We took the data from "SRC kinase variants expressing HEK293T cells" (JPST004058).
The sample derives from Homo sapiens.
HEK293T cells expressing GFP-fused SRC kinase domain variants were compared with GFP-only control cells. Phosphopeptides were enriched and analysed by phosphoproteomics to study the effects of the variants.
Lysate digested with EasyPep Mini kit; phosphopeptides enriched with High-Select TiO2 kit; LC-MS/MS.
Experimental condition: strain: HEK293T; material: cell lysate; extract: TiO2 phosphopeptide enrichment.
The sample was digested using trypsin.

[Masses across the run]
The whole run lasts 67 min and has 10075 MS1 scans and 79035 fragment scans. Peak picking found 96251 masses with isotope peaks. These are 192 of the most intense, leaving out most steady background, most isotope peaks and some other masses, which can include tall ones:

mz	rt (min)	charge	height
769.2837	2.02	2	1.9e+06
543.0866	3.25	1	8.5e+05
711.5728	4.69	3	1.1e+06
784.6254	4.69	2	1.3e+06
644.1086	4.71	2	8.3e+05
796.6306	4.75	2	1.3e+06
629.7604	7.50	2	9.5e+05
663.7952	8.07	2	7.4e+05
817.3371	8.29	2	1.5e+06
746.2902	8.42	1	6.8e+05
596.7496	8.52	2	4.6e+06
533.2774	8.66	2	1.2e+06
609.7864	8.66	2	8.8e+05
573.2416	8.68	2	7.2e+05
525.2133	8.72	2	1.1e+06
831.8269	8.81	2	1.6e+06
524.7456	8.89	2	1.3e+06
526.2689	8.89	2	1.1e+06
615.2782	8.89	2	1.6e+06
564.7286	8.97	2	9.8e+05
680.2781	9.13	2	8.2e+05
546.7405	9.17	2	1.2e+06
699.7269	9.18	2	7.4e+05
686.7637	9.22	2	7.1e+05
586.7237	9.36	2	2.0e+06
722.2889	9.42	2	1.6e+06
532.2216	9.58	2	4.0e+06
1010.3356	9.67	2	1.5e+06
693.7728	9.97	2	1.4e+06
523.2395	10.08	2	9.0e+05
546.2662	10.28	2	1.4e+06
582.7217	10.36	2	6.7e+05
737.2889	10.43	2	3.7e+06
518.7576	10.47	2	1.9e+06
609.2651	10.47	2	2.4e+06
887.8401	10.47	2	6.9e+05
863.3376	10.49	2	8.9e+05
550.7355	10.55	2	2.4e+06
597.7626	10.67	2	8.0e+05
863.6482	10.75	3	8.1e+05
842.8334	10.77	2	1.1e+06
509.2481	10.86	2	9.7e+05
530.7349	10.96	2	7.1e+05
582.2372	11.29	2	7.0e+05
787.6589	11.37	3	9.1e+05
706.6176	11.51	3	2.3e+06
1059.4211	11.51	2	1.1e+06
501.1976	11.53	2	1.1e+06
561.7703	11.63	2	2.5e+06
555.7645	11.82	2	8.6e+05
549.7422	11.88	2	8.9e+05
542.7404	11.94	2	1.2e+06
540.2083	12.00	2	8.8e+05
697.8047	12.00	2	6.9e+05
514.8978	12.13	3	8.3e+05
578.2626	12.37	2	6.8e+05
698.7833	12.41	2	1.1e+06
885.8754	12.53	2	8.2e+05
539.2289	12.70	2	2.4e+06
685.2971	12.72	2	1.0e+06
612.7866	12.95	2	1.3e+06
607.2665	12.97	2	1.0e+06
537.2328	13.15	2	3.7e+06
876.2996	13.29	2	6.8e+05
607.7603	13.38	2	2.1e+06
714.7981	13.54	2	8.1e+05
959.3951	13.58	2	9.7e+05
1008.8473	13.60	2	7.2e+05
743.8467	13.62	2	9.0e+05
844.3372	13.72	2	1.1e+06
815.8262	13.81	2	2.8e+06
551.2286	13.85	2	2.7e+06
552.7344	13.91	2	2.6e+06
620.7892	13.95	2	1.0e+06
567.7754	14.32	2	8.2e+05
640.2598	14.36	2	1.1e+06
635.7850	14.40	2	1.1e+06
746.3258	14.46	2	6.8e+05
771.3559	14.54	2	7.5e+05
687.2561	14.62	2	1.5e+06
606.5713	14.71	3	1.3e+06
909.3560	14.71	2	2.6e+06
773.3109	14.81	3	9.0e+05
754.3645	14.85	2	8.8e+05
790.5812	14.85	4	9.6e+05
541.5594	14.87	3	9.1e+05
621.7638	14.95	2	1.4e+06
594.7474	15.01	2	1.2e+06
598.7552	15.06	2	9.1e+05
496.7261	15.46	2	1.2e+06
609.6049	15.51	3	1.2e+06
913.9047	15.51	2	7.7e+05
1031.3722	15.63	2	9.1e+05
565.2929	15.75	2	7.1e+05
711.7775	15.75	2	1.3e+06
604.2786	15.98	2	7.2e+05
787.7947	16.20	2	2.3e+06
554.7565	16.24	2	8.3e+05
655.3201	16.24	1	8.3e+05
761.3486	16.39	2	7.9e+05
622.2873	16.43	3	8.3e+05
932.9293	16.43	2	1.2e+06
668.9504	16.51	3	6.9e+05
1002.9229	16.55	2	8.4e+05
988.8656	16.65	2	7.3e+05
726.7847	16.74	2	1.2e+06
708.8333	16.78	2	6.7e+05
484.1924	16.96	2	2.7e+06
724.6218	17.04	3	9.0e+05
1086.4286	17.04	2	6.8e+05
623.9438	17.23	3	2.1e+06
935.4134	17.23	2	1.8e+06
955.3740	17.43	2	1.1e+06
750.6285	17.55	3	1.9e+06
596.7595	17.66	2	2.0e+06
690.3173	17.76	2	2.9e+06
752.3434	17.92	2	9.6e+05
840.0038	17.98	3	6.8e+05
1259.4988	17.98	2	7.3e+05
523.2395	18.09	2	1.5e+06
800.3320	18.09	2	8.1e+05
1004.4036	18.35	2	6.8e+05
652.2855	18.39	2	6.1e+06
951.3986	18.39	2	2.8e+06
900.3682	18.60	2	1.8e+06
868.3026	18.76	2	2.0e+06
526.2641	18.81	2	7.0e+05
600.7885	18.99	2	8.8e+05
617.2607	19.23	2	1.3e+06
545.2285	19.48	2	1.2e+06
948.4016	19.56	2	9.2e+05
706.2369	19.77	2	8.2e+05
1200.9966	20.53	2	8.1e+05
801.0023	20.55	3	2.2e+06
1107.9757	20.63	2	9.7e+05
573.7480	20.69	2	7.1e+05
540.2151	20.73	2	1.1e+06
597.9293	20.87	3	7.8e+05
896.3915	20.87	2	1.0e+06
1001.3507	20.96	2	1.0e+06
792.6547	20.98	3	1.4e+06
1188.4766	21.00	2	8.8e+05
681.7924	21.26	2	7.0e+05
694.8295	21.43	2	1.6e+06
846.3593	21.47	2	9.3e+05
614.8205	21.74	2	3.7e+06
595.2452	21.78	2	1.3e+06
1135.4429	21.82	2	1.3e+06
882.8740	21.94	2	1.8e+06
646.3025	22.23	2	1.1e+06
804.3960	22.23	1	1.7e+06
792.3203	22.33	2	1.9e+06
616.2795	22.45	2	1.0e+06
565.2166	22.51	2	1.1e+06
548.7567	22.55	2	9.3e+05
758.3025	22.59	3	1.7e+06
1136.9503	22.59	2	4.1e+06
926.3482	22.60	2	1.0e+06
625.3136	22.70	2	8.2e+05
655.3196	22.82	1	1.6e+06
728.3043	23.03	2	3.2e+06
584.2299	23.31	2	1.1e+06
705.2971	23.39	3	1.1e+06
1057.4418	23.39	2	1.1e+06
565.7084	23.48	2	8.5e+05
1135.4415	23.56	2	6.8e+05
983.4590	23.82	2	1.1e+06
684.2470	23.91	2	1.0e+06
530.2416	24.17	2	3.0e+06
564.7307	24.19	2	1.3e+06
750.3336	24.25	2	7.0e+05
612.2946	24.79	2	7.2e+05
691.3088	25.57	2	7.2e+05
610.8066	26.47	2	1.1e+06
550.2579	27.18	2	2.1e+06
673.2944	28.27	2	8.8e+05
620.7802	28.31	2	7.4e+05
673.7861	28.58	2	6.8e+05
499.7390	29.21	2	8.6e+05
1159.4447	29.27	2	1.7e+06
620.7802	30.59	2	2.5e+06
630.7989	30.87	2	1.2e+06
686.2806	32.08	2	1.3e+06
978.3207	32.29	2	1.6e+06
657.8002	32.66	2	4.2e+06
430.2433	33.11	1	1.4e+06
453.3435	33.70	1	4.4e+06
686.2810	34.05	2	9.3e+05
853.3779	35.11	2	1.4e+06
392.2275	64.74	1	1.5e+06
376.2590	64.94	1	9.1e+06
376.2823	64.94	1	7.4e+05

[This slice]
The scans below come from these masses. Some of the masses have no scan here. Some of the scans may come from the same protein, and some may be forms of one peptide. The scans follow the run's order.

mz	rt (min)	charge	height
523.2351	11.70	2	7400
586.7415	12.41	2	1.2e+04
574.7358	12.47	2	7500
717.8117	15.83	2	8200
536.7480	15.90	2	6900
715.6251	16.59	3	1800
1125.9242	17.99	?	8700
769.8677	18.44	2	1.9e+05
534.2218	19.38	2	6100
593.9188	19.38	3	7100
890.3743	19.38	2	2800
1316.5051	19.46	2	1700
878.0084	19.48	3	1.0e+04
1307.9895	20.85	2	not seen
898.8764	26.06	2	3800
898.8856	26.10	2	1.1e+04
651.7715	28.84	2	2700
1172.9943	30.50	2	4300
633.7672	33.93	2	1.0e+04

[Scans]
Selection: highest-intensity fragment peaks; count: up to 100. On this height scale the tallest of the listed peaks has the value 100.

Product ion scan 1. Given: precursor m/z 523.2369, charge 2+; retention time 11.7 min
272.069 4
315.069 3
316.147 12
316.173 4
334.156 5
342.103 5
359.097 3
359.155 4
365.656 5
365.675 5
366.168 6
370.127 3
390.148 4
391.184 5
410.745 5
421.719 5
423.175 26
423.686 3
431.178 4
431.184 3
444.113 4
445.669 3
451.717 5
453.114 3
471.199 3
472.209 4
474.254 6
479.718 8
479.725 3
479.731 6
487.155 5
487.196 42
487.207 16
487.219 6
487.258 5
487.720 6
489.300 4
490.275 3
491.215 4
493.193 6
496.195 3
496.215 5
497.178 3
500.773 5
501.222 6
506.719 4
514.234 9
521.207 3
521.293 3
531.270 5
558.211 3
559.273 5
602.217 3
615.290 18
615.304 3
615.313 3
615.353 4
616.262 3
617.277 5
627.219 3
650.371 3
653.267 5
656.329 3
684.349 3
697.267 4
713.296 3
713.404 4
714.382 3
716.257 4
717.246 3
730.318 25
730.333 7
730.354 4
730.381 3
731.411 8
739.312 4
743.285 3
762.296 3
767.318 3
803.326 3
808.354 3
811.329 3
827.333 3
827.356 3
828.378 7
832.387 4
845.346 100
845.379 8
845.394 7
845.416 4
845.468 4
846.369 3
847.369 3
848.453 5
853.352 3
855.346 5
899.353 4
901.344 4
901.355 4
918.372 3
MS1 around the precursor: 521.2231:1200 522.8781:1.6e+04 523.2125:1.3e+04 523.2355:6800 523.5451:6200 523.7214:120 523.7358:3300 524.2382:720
Leading candidate: SLDDKPY(ph)K (very strong)
From: Zinc finger protein 22 (ZNF22, P17026)
Assignments: 316.147 b3+, 359.155 int(DDK), 390.148 y2+, 423.175 y6++, 431.178 b4+, 471.199 y7-NH3++, 479.718 y7++, 487.196 y3+, 514.234 precursor-H2O++, 559.273 b5+, 615.290 y4+, 656.329 b6+, 713.296 y5-NH3+, 730.318 y5+, 827.333 y6-H2O+, 845.346 y6+, 899.353 b7+

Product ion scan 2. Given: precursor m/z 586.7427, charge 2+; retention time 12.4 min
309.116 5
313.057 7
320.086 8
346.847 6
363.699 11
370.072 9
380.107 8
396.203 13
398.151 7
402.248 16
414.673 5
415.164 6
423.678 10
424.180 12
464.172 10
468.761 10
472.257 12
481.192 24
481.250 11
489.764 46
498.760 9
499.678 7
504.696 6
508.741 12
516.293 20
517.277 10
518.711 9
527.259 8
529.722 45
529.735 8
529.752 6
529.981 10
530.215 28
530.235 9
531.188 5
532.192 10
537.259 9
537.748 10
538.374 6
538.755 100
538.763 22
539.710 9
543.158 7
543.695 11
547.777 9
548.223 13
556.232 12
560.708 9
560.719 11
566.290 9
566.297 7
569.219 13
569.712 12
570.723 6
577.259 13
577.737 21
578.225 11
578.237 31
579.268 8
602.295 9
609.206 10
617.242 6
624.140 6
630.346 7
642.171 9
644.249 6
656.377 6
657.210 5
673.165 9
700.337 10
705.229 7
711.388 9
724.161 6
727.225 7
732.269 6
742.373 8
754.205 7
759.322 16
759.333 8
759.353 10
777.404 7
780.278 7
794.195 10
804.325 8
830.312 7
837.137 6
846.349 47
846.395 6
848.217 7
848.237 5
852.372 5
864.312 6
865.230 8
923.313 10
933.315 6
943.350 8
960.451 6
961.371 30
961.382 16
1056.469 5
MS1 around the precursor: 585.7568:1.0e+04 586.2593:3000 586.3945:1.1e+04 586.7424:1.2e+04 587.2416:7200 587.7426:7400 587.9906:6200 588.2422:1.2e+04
Leading candidate: NPDSY(ph)NGAVR (very strong)
From: NudC domain-containing protein 3 (NUDCD3, Q8IVD9)
Assignments: 309.116 b3-H2O+, 402.248 y4+, 414.673 y7-H2O++, 415.164 y7-NH3++, 423.678 y7++, 481.192 y8++, 516.293 y5+, 529.722 y9++, 537.748 precursor-H3PO4++, 577.737 precursor-H2O++, 578.225 precursor-NH3++, 754.205 b6-NH3+, 759.322 y6+, 846.349 y7+, 961.382 y8+

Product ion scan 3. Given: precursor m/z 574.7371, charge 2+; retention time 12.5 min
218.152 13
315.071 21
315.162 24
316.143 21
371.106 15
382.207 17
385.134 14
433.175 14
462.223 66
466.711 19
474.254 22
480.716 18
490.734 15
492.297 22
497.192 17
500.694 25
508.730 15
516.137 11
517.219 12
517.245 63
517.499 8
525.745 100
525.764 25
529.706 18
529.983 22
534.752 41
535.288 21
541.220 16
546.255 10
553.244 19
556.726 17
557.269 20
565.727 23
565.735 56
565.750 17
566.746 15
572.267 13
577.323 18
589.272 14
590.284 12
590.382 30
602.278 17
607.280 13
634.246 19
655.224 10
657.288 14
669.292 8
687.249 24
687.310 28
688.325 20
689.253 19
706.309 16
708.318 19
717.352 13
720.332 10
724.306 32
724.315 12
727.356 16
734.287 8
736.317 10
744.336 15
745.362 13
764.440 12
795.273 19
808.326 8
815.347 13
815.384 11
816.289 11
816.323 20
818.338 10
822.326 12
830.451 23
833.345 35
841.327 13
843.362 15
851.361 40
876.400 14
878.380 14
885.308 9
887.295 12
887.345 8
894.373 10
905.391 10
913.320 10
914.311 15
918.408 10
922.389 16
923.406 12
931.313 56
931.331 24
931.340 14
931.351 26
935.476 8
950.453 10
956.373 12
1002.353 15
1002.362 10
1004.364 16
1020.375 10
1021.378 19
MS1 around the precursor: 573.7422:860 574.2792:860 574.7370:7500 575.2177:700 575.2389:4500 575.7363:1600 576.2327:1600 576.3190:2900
Leading candidate: TRS(ph)FDEDAK (moderate) or T(ph)RSFDEDAK (very weak)
From: Chromatin-remodeling ATPase INO80 (INO80, Q9ULG1)
Assignments under the best match: 218.152 y2+, 315.162 y3-H2O+, 462.223 y4+, 474.254 b4-H3PO4+, 525.745 precursor-H3PO4++, 565.727 precursor-H2O++, 589.272 b5-H3PO4+, 687.249 b5+, 706.309 y6-H2O+, 724.315 y6+, 816.289 b6+, 833.345 b7-H3PO4+, 913.320 b7-H2O+, 914.311 b7-NH3+, 931.313 b7+, 1002.353 b8+

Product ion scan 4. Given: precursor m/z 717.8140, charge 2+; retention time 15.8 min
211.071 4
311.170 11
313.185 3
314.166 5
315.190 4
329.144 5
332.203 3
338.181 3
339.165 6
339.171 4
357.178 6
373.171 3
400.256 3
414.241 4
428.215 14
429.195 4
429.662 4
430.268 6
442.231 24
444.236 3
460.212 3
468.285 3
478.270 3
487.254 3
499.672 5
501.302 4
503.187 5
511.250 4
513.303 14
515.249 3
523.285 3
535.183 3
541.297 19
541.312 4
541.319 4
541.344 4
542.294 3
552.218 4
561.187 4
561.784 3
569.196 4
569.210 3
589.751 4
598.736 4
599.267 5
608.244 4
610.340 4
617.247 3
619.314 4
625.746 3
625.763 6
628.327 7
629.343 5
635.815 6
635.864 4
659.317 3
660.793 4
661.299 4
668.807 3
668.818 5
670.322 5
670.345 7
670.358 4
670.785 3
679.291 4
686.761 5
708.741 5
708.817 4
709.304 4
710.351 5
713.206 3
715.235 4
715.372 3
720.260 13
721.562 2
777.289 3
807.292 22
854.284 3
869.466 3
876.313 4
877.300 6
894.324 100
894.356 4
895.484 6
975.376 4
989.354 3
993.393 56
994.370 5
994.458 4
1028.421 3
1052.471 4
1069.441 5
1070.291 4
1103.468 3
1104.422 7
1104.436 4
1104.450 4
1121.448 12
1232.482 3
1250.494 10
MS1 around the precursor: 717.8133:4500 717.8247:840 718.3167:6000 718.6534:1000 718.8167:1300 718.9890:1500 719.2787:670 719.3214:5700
Leading candidate: LAEQVSSY(ph)NESK (very strong)
From: GPALPP motifs-containing protein 1 (GPALPP1, Q8IXQ4)
Assignments: 329.144 int(AEQ), 339.165 int(EQV-H2O), 357.178 int(EQV), 428.215 int(AEQV), 442.231 b4+, 513.303 a5+, 523.285 b5-H2O+, 541.297 b5+, 552.218 y9-H2O++, 625.746 y10++, 628.327 b6+, 668.818 precursor-H3PO4++, 709.304 precursor-NH3++, 720.260 y5+, 807.292 y6+, 876.313 y7-H2O+, 877.300 y7-NH3+, 894.324 y7+, 975.376 y8-H2O+, 993.393 y8+, 1104.422 y9-NH3+, 1121.448 y9+, 1232.482 y10-H2O+, 1250.494 y10+

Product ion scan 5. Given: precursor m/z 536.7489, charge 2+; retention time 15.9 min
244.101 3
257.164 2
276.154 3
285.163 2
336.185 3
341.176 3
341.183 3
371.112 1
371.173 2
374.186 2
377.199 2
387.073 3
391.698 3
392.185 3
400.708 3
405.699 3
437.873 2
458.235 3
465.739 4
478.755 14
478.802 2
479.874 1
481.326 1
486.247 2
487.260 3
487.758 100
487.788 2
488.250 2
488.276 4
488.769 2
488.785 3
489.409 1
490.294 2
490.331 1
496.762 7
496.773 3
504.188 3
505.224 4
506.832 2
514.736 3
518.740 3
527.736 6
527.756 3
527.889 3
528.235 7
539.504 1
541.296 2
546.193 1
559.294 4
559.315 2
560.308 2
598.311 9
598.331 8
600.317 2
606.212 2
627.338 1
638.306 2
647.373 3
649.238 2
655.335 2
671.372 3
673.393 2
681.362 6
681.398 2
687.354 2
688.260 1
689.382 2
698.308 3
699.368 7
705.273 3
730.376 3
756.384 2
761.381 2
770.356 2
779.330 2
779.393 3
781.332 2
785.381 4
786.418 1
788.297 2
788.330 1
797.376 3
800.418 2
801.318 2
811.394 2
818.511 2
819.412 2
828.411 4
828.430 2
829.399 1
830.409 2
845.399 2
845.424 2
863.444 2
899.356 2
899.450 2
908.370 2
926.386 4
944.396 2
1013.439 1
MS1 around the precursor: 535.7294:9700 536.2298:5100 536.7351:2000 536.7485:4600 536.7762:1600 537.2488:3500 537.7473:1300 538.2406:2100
Leading candidate: RQMS(ph)LTEK (very strong)
From: Disabled homolog 2-interacting protein (DAB2IP, Q5VWQ8)
Assignments: 276.154 y2+, 285.163 b2+, 377.199 y3+, 487.758 precursor-H3PO4++, 490.294 y4+, 527.736 precursor-H2O++, 528.235 precursor-NH3++, 559.315 y5-H3PO4+, 598.311 b5-H3PO4+, 699.368 b6-H3PO4+, 779.330 b6-H2O+, 788.330 y6+, 828.411 b7-H3PO4+, 899.356 y7-NH3+, 908.370 b7-H2O+, 926.386 b7+

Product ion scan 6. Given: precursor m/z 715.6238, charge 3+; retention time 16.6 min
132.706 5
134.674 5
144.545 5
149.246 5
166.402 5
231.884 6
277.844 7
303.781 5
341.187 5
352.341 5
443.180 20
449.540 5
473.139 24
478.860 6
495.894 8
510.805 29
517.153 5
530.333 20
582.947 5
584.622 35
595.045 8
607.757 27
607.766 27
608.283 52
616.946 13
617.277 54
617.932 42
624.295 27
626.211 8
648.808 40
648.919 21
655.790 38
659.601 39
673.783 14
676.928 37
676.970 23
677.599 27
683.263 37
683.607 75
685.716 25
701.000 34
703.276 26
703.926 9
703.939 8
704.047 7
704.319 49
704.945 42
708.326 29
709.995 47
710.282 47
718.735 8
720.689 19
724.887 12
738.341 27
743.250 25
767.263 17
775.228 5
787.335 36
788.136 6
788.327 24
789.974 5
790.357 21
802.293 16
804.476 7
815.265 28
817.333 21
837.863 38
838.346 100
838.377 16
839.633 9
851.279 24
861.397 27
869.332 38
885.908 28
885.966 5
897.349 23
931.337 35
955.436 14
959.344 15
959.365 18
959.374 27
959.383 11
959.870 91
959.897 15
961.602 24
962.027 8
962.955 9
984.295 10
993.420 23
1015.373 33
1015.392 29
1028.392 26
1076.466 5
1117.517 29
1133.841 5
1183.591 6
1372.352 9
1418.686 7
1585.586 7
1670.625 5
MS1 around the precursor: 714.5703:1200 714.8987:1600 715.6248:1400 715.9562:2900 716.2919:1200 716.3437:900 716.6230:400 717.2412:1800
Leading candidate: VQY(ph)TETEPYHNY(ph)RER (moderate) or VQY(ph)TETEPY(ph)HNYRER (very weak)
From: Zinc finger CCCH domain-containing protein 18 (ZC3H18, Q86VM9)
Assignments under the best match: 607.757 y8++, 787.335 y11++, 802.293 b6+, 817.333 y5+, 837.863 y12++, 931.337 b7+, 959.365 y13++, 1028.392 b8+

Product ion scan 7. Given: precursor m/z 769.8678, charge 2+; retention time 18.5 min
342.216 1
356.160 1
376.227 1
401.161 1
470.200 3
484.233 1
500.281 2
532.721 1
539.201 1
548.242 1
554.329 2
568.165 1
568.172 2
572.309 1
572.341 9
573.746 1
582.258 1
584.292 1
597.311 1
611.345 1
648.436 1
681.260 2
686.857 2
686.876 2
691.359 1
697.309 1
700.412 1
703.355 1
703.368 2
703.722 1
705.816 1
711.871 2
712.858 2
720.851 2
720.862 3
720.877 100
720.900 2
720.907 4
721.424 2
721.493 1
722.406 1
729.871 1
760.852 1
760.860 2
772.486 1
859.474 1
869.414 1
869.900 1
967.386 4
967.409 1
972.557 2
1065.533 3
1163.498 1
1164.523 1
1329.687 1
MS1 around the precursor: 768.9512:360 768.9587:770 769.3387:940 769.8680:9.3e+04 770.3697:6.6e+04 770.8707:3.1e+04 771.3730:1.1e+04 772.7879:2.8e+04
Leading candidate: S(ph)REDLSAQPVQTK (very strong)
From: Tight junction protein 1 (TJP1, Q07157)
Assignments: 470.200 b4-H3PO4+, 532.721 b9++, 554.329 y5-H2O+, 568.172 b4+, 572.341 y5+, 573.746 b10-NH3++, 582.258 b10++, 681.260 b5+, 700.412 y6+, 720.877 precursor-H3PO4++, 760.860 precursor-H2O++, 869.414 b8-H3PO4+, 967.386 b8+, 1065.533 b10-H3PO4+, 1163.498 b10+

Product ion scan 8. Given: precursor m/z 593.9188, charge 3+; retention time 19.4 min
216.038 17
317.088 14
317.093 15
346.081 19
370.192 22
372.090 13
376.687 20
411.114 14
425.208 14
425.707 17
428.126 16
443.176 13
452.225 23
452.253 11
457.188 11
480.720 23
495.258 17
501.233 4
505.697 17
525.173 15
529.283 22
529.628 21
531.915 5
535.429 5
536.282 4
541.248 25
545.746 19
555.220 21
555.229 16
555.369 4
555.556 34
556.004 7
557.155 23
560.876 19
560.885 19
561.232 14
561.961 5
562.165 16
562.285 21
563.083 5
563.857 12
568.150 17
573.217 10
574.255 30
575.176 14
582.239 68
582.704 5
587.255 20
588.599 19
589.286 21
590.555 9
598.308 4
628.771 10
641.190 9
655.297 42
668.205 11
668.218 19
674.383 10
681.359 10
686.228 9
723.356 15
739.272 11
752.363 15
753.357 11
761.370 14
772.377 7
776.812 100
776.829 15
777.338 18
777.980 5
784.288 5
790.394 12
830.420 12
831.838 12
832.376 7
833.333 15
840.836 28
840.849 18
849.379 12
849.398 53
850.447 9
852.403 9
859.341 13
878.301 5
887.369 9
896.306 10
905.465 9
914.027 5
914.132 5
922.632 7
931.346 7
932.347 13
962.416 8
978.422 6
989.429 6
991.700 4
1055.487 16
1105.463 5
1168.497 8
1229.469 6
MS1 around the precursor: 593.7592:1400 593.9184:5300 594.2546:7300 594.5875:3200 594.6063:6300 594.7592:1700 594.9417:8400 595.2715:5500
Leading candidate: VQY(ph)TETEPYHNYR (very strong)
From: Zinc finger CCCH domain-containing protein 18 (ZC3H18, Q86VM9)
Assignments: 425.208 y6++, 443.176 a3+, 452.225 y3+, 480.720 y7-H2O++, 575.176 int(Y(ph)TET), 589.286 y4+, 655.297 y10++, 776.812 y11++, 784.288 b6-H2O+, 831.838 y12-H2O++, 832.376 y6-NH3+, 840.836 y12++, 849.398 y6+, 931.346 b7+

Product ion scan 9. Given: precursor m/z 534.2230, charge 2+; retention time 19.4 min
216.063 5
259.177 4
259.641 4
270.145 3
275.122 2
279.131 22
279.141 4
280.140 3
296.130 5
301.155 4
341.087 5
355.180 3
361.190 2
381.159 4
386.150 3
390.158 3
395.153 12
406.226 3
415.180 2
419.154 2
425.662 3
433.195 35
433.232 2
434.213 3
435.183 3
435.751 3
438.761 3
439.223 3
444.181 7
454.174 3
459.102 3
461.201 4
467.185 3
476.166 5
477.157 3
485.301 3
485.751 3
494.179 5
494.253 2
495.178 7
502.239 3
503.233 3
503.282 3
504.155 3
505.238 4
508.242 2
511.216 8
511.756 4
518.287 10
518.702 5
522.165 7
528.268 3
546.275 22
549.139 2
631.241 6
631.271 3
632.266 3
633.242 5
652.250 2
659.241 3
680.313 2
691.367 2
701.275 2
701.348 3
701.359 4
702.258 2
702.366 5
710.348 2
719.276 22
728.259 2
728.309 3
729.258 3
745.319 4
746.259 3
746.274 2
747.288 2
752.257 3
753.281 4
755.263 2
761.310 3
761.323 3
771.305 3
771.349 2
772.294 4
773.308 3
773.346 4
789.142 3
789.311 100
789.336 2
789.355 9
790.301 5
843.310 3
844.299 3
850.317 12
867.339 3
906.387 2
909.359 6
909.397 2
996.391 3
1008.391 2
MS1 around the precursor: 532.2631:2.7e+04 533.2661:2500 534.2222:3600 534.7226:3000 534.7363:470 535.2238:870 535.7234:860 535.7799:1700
Leading candidate: ASHHIY(ph)PY (very strong)
From: SWI/SNF complex subunit SMARCC1 (SMARCC1, Q92922)
Assignments: 275.122 int(HH), 279.131 y2+, 296.130 b3+, 341.087 int(Y(ph)P), 386.150 b6-H2O++, 395.153 b6++, 415.180 b4-H2O+, 433.195 b4+, 454.174 int(IY(ph)P), 494.179 int(HIY(ph)), 522.165 y3+, 528.268 b5-H2O+, 546.275 b5+, 761.310 a6+, 771.305 b6-H2O+, 772.294 y5+, 789.311 b6+, 909.359 y6+, 996.391 y7+

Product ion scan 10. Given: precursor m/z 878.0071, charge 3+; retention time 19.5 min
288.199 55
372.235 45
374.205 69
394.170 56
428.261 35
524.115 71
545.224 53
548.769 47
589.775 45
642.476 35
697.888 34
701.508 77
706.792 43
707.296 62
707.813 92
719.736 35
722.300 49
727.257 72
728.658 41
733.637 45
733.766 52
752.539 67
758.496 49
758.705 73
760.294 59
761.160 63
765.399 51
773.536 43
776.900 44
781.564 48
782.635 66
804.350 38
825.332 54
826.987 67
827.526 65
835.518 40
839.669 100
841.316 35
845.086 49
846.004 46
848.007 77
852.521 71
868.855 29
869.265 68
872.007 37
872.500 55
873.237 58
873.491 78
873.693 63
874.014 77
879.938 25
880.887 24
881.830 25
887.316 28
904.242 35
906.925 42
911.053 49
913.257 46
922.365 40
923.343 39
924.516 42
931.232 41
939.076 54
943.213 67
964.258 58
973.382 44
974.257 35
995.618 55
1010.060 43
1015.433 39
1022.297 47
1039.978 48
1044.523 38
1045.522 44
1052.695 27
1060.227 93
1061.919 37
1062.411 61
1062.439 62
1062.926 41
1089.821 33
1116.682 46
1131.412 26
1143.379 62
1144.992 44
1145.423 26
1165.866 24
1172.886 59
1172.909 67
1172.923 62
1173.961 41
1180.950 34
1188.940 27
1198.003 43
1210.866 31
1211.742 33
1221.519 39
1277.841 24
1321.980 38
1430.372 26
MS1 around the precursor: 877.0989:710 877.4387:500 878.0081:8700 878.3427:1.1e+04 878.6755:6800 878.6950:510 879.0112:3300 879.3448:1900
Leading candidate: GPTSS(ph)PC(cam)EEEGDEGEEDRTSDLR (strong)
From: Zinc finger CCCH domain-containing protein 18 (ZC3H18, Q86VM9)
Assignments: 288.199 y2+, 374.205 y6++, 804.350 y14++, 868.855 y15++, 872.007 precursor-H2O+++, 1061.919 y18++, 1062.411 y18++ iso1, 1145.423 y19++, 1172.909 b21++, 1188.940 y20++

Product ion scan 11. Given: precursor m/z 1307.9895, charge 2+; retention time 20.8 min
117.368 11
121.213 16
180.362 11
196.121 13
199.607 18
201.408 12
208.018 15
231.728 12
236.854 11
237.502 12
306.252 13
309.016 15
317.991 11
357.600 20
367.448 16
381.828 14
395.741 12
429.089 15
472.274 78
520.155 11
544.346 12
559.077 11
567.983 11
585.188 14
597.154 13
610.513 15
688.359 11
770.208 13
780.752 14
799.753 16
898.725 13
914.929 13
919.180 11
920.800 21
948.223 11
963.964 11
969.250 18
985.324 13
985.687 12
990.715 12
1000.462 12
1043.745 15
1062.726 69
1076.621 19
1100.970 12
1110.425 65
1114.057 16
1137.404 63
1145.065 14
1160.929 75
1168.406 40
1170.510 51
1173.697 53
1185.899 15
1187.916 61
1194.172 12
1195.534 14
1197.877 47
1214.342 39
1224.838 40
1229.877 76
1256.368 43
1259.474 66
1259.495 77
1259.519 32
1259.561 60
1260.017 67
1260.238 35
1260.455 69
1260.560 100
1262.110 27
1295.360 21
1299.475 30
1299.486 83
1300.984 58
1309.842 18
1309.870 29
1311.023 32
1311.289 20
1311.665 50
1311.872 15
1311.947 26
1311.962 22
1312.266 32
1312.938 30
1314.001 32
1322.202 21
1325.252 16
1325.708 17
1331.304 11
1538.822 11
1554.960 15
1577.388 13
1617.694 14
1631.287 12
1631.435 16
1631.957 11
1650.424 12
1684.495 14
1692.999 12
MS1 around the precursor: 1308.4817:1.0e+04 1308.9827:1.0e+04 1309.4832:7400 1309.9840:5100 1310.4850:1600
Leading candidate: unknown

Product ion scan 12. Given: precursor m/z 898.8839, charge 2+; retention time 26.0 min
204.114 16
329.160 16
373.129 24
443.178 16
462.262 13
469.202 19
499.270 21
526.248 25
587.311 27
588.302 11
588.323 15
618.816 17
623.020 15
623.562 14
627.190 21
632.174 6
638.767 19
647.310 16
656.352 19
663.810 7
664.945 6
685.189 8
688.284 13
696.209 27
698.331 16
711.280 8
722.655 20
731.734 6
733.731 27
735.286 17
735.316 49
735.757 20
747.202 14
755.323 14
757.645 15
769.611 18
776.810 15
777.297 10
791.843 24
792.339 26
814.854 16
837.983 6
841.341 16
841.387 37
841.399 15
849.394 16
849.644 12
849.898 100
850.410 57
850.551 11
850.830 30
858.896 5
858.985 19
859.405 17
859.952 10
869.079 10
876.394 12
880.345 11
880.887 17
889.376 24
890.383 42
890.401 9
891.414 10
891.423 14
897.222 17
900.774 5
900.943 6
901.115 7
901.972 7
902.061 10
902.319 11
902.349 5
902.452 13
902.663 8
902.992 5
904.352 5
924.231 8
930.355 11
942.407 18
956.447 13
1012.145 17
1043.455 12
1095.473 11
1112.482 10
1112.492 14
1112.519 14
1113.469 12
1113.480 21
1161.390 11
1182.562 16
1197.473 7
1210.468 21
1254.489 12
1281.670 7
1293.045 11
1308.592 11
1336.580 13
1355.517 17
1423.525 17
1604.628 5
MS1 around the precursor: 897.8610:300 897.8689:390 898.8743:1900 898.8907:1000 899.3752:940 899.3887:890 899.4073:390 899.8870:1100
Leading candidate: VDNLTY(ph)RTS(ph)PDSLR (strong)
From: Serine/arginine-rich splicing factor 8 (SRSF8, Q9BRL6)
Assignments: 526.248 b5-NH3+, 587.311 y5+, 791.843 y12++, 792.339 y12++ iso1, 849.898 precursor-H3PO4++, 890.383 precursor-NH3++, 942.407 b7+, 1043.455 b8+, 1112.482 b9-H3PO4+, 1210.468 b9+, 1254.489 y9+, 1355.517 y10+, 1604.628 b13-H2O+

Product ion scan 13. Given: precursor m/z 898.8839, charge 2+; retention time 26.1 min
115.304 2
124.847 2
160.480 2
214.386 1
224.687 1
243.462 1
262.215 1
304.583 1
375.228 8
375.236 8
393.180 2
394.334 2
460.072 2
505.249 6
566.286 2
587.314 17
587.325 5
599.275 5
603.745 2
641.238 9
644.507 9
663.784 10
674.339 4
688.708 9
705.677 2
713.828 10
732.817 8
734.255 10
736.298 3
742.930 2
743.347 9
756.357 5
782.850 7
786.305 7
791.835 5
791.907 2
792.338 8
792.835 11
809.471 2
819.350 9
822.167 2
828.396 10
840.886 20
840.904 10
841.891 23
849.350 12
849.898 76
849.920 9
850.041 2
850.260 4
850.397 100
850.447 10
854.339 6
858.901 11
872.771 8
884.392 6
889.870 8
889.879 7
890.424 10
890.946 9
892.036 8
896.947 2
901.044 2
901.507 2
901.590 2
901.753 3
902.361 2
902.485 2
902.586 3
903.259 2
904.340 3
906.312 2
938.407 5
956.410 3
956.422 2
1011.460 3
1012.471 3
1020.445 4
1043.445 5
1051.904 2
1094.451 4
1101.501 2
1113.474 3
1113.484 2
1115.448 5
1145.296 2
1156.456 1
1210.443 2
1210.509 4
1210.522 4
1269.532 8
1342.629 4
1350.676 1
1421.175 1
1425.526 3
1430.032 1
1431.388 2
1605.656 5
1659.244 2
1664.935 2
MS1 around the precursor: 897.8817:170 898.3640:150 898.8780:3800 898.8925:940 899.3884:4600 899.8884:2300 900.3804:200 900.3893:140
The same precursor as scan 12 and at about the same time. Recurring here: scan 12's b8+, b9+, y5+ and y12++.
Leading candidate: VDNLTY(ph)RTS(ph)PDSLR (moderate)
From: Serine/arginine-rich splicing factor 8 (SRSF8, Q9BRL6), if the peptide is right
Assignments: 375.236 y3+, 587.314 y5+, 736.298 y6-H2O+, 786.305 b6+, 791.835 y12++, 792.338 y12++ iso1, 792.835 y12++ iso2, 849.350 y13++, 849.898 precursor-H3PO4++, 889.879 precursor-H2O++, 1011.460 y8+, 1043.445 b8+, 1210.443 b9+

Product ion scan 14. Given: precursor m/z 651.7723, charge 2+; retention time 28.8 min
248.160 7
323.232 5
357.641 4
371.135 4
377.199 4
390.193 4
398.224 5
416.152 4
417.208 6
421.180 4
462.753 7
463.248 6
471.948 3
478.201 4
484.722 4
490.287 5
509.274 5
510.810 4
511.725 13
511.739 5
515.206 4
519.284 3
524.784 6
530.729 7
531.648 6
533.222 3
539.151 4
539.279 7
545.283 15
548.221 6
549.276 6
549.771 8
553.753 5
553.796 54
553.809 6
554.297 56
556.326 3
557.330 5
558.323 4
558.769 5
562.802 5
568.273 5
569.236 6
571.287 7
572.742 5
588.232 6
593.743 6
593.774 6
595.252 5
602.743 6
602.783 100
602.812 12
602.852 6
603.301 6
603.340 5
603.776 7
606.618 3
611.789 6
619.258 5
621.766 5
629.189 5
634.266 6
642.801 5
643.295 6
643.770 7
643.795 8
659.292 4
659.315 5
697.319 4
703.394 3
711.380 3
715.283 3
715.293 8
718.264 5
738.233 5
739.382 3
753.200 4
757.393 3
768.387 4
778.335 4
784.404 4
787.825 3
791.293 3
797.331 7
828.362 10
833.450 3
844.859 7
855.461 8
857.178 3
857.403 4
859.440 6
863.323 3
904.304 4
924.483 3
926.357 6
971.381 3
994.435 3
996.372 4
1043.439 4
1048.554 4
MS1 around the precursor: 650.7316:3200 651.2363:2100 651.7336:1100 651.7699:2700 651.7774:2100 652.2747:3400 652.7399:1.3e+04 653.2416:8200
Leading candidate: S(ph)LS(ph)VEHLETK (very strong)
From: Tyrosine-protein phosphatase non-receptor type 3 (PTPN3, P26045)
Assignments: 248.160 y2+, 377.199 y3+, 490.287 y4+, 511.725 y8++, 519.284 y9-H3PO4++, 568.273 y9++, 602.783 precursor-H3PO4++, 715.283 b6-H3PO4+, 828.362 b7-H3PO4+, 855.461 y7+, 924.483 y8-H3PO4+, 926.357 b7+

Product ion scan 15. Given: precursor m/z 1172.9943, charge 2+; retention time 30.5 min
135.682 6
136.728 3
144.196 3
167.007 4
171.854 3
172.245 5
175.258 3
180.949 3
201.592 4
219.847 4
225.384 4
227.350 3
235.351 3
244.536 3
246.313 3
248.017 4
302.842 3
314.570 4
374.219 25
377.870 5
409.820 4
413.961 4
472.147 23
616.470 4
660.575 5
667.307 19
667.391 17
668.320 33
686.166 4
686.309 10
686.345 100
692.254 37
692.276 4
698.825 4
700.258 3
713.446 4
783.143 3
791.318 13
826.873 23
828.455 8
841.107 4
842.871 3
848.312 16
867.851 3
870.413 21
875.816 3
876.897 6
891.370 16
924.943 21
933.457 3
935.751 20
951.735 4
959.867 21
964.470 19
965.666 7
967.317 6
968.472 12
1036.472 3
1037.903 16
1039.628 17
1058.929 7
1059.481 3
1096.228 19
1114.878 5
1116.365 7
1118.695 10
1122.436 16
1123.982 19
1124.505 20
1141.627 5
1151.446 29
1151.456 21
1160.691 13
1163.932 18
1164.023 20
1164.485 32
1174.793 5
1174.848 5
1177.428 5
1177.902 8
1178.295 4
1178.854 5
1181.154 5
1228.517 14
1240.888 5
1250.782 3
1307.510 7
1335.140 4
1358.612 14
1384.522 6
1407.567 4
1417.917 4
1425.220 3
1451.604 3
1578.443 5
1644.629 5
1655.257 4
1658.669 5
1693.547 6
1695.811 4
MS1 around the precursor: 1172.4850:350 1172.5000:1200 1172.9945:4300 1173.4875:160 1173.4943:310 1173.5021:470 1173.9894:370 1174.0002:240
Leading candidate: unassigned

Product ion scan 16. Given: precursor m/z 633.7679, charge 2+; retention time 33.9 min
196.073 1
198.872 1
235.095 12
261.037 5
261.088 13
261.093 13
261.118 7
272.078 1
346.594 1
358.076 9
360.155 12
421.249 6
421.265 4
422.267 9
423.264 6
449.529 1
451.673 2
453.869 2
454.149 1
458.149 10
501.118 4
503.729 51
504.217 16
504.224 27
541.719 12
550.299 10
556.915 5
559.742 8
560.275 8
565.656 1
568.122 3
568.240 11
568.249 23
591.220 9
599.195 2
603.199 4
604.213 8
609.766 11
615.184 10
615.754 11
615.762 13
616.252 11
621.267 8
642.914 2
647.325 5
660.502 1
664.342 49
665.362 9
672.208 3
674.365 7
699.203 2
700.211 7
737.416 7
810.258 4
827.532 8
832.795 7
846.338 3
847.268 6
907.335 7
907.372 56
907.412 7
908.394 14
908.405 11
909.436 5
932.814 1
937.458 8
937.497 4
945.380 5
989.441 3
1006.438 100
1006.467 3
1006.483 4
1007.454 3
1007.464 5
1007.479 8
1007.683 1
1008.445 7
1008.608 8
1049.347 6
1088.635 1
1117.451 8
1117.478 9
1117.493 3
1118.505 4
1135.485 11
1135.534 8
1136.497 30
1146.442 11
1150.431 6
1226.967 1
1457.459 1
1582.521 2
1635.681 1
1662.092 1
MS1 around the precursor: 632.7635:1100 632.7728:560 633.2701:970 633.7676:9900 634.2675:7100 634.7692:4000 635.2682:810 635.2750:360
Leading candidate: MEVY(ph)NEFVR (very strong)
From: Probable ATP-dependent RNA helicase DDX10 (DDX10, Q13206)
Assignments: 261.093 b2+, 360.155 b3+, 421.249 y3+, 503.729 y7++, 550.299 y4+, 559.742 y8-NH3++, 568.249 y8++, 603.199 b4+, 647.325 y5-NH3+, 664.342 y5+, 700.211 b5-NH3+, 907.372 y6+, 1006.438 y7+, 1117.478 y8-H2O+, 1135.485 y8+

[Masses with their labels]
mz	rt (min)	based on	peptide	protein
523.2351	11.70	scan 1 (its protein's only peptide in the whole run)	SLDDKPY(ph)K	ZNF22 (rests on one peptide)
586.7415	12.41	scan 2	NPDSY(ph)NGAVR	NUDCD3
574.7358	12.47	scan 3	TRS(ph)FDEDAK (site uncertain)	INO80
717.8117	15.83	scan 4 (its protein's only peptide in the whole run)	LAEQVSSY(ph)NESK	GPALPP1 (rests on one peptide)
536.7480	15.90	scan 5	RQMS(ph)LTEK	DAB2IP
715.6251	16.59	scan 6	VQY(ph)TETEPYHNY(ph)RER (site uncertain)	ZC3H18
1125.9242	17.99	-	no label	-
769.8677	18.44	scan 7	S(ph)REDLSAQPVQTK	TJP1
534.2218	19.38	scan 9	ASHHIY(ph)PY	SMARCC1
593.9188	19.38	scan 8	VQY(ph)TETEPYHNYR	ZC3H18
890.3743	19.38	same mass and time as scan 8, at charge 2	VQY(ph)TETEPYHNYR	ZC3H18
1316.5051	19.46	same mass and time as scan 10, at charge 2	GPTSS(ph)PC(cam)EEEGDEGEEDRTSDLR	ZC3H18
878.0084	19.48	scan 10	GPTSS(ph)PC(cam)EEEGDEGEEDRTSDLR	ZC3H18
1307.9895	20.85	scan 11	no label	-
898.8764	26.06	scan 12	VDNLTY(ph)RTS(ph)PDSLR	SRSF8
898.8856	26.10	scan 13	VDNLTY(ph)RTS(ph)PDSLR (uncertain)	SRSF8, if the peptide is right
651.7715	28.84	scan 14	S(ph)LS(ph)VEHLETK	PTPN3
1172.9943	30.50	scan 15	no label	-
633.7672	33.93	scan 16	MEVY(ph)NEFVR	DDX10

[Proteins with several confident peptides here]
- Scans 6, 8 and 10: 3 peptides of Zinc finger CCCH domain-containing protein 18 (ZC3H18, Q86VM9). These scans cover residues 91-113 and 390-404 of its 953 residues.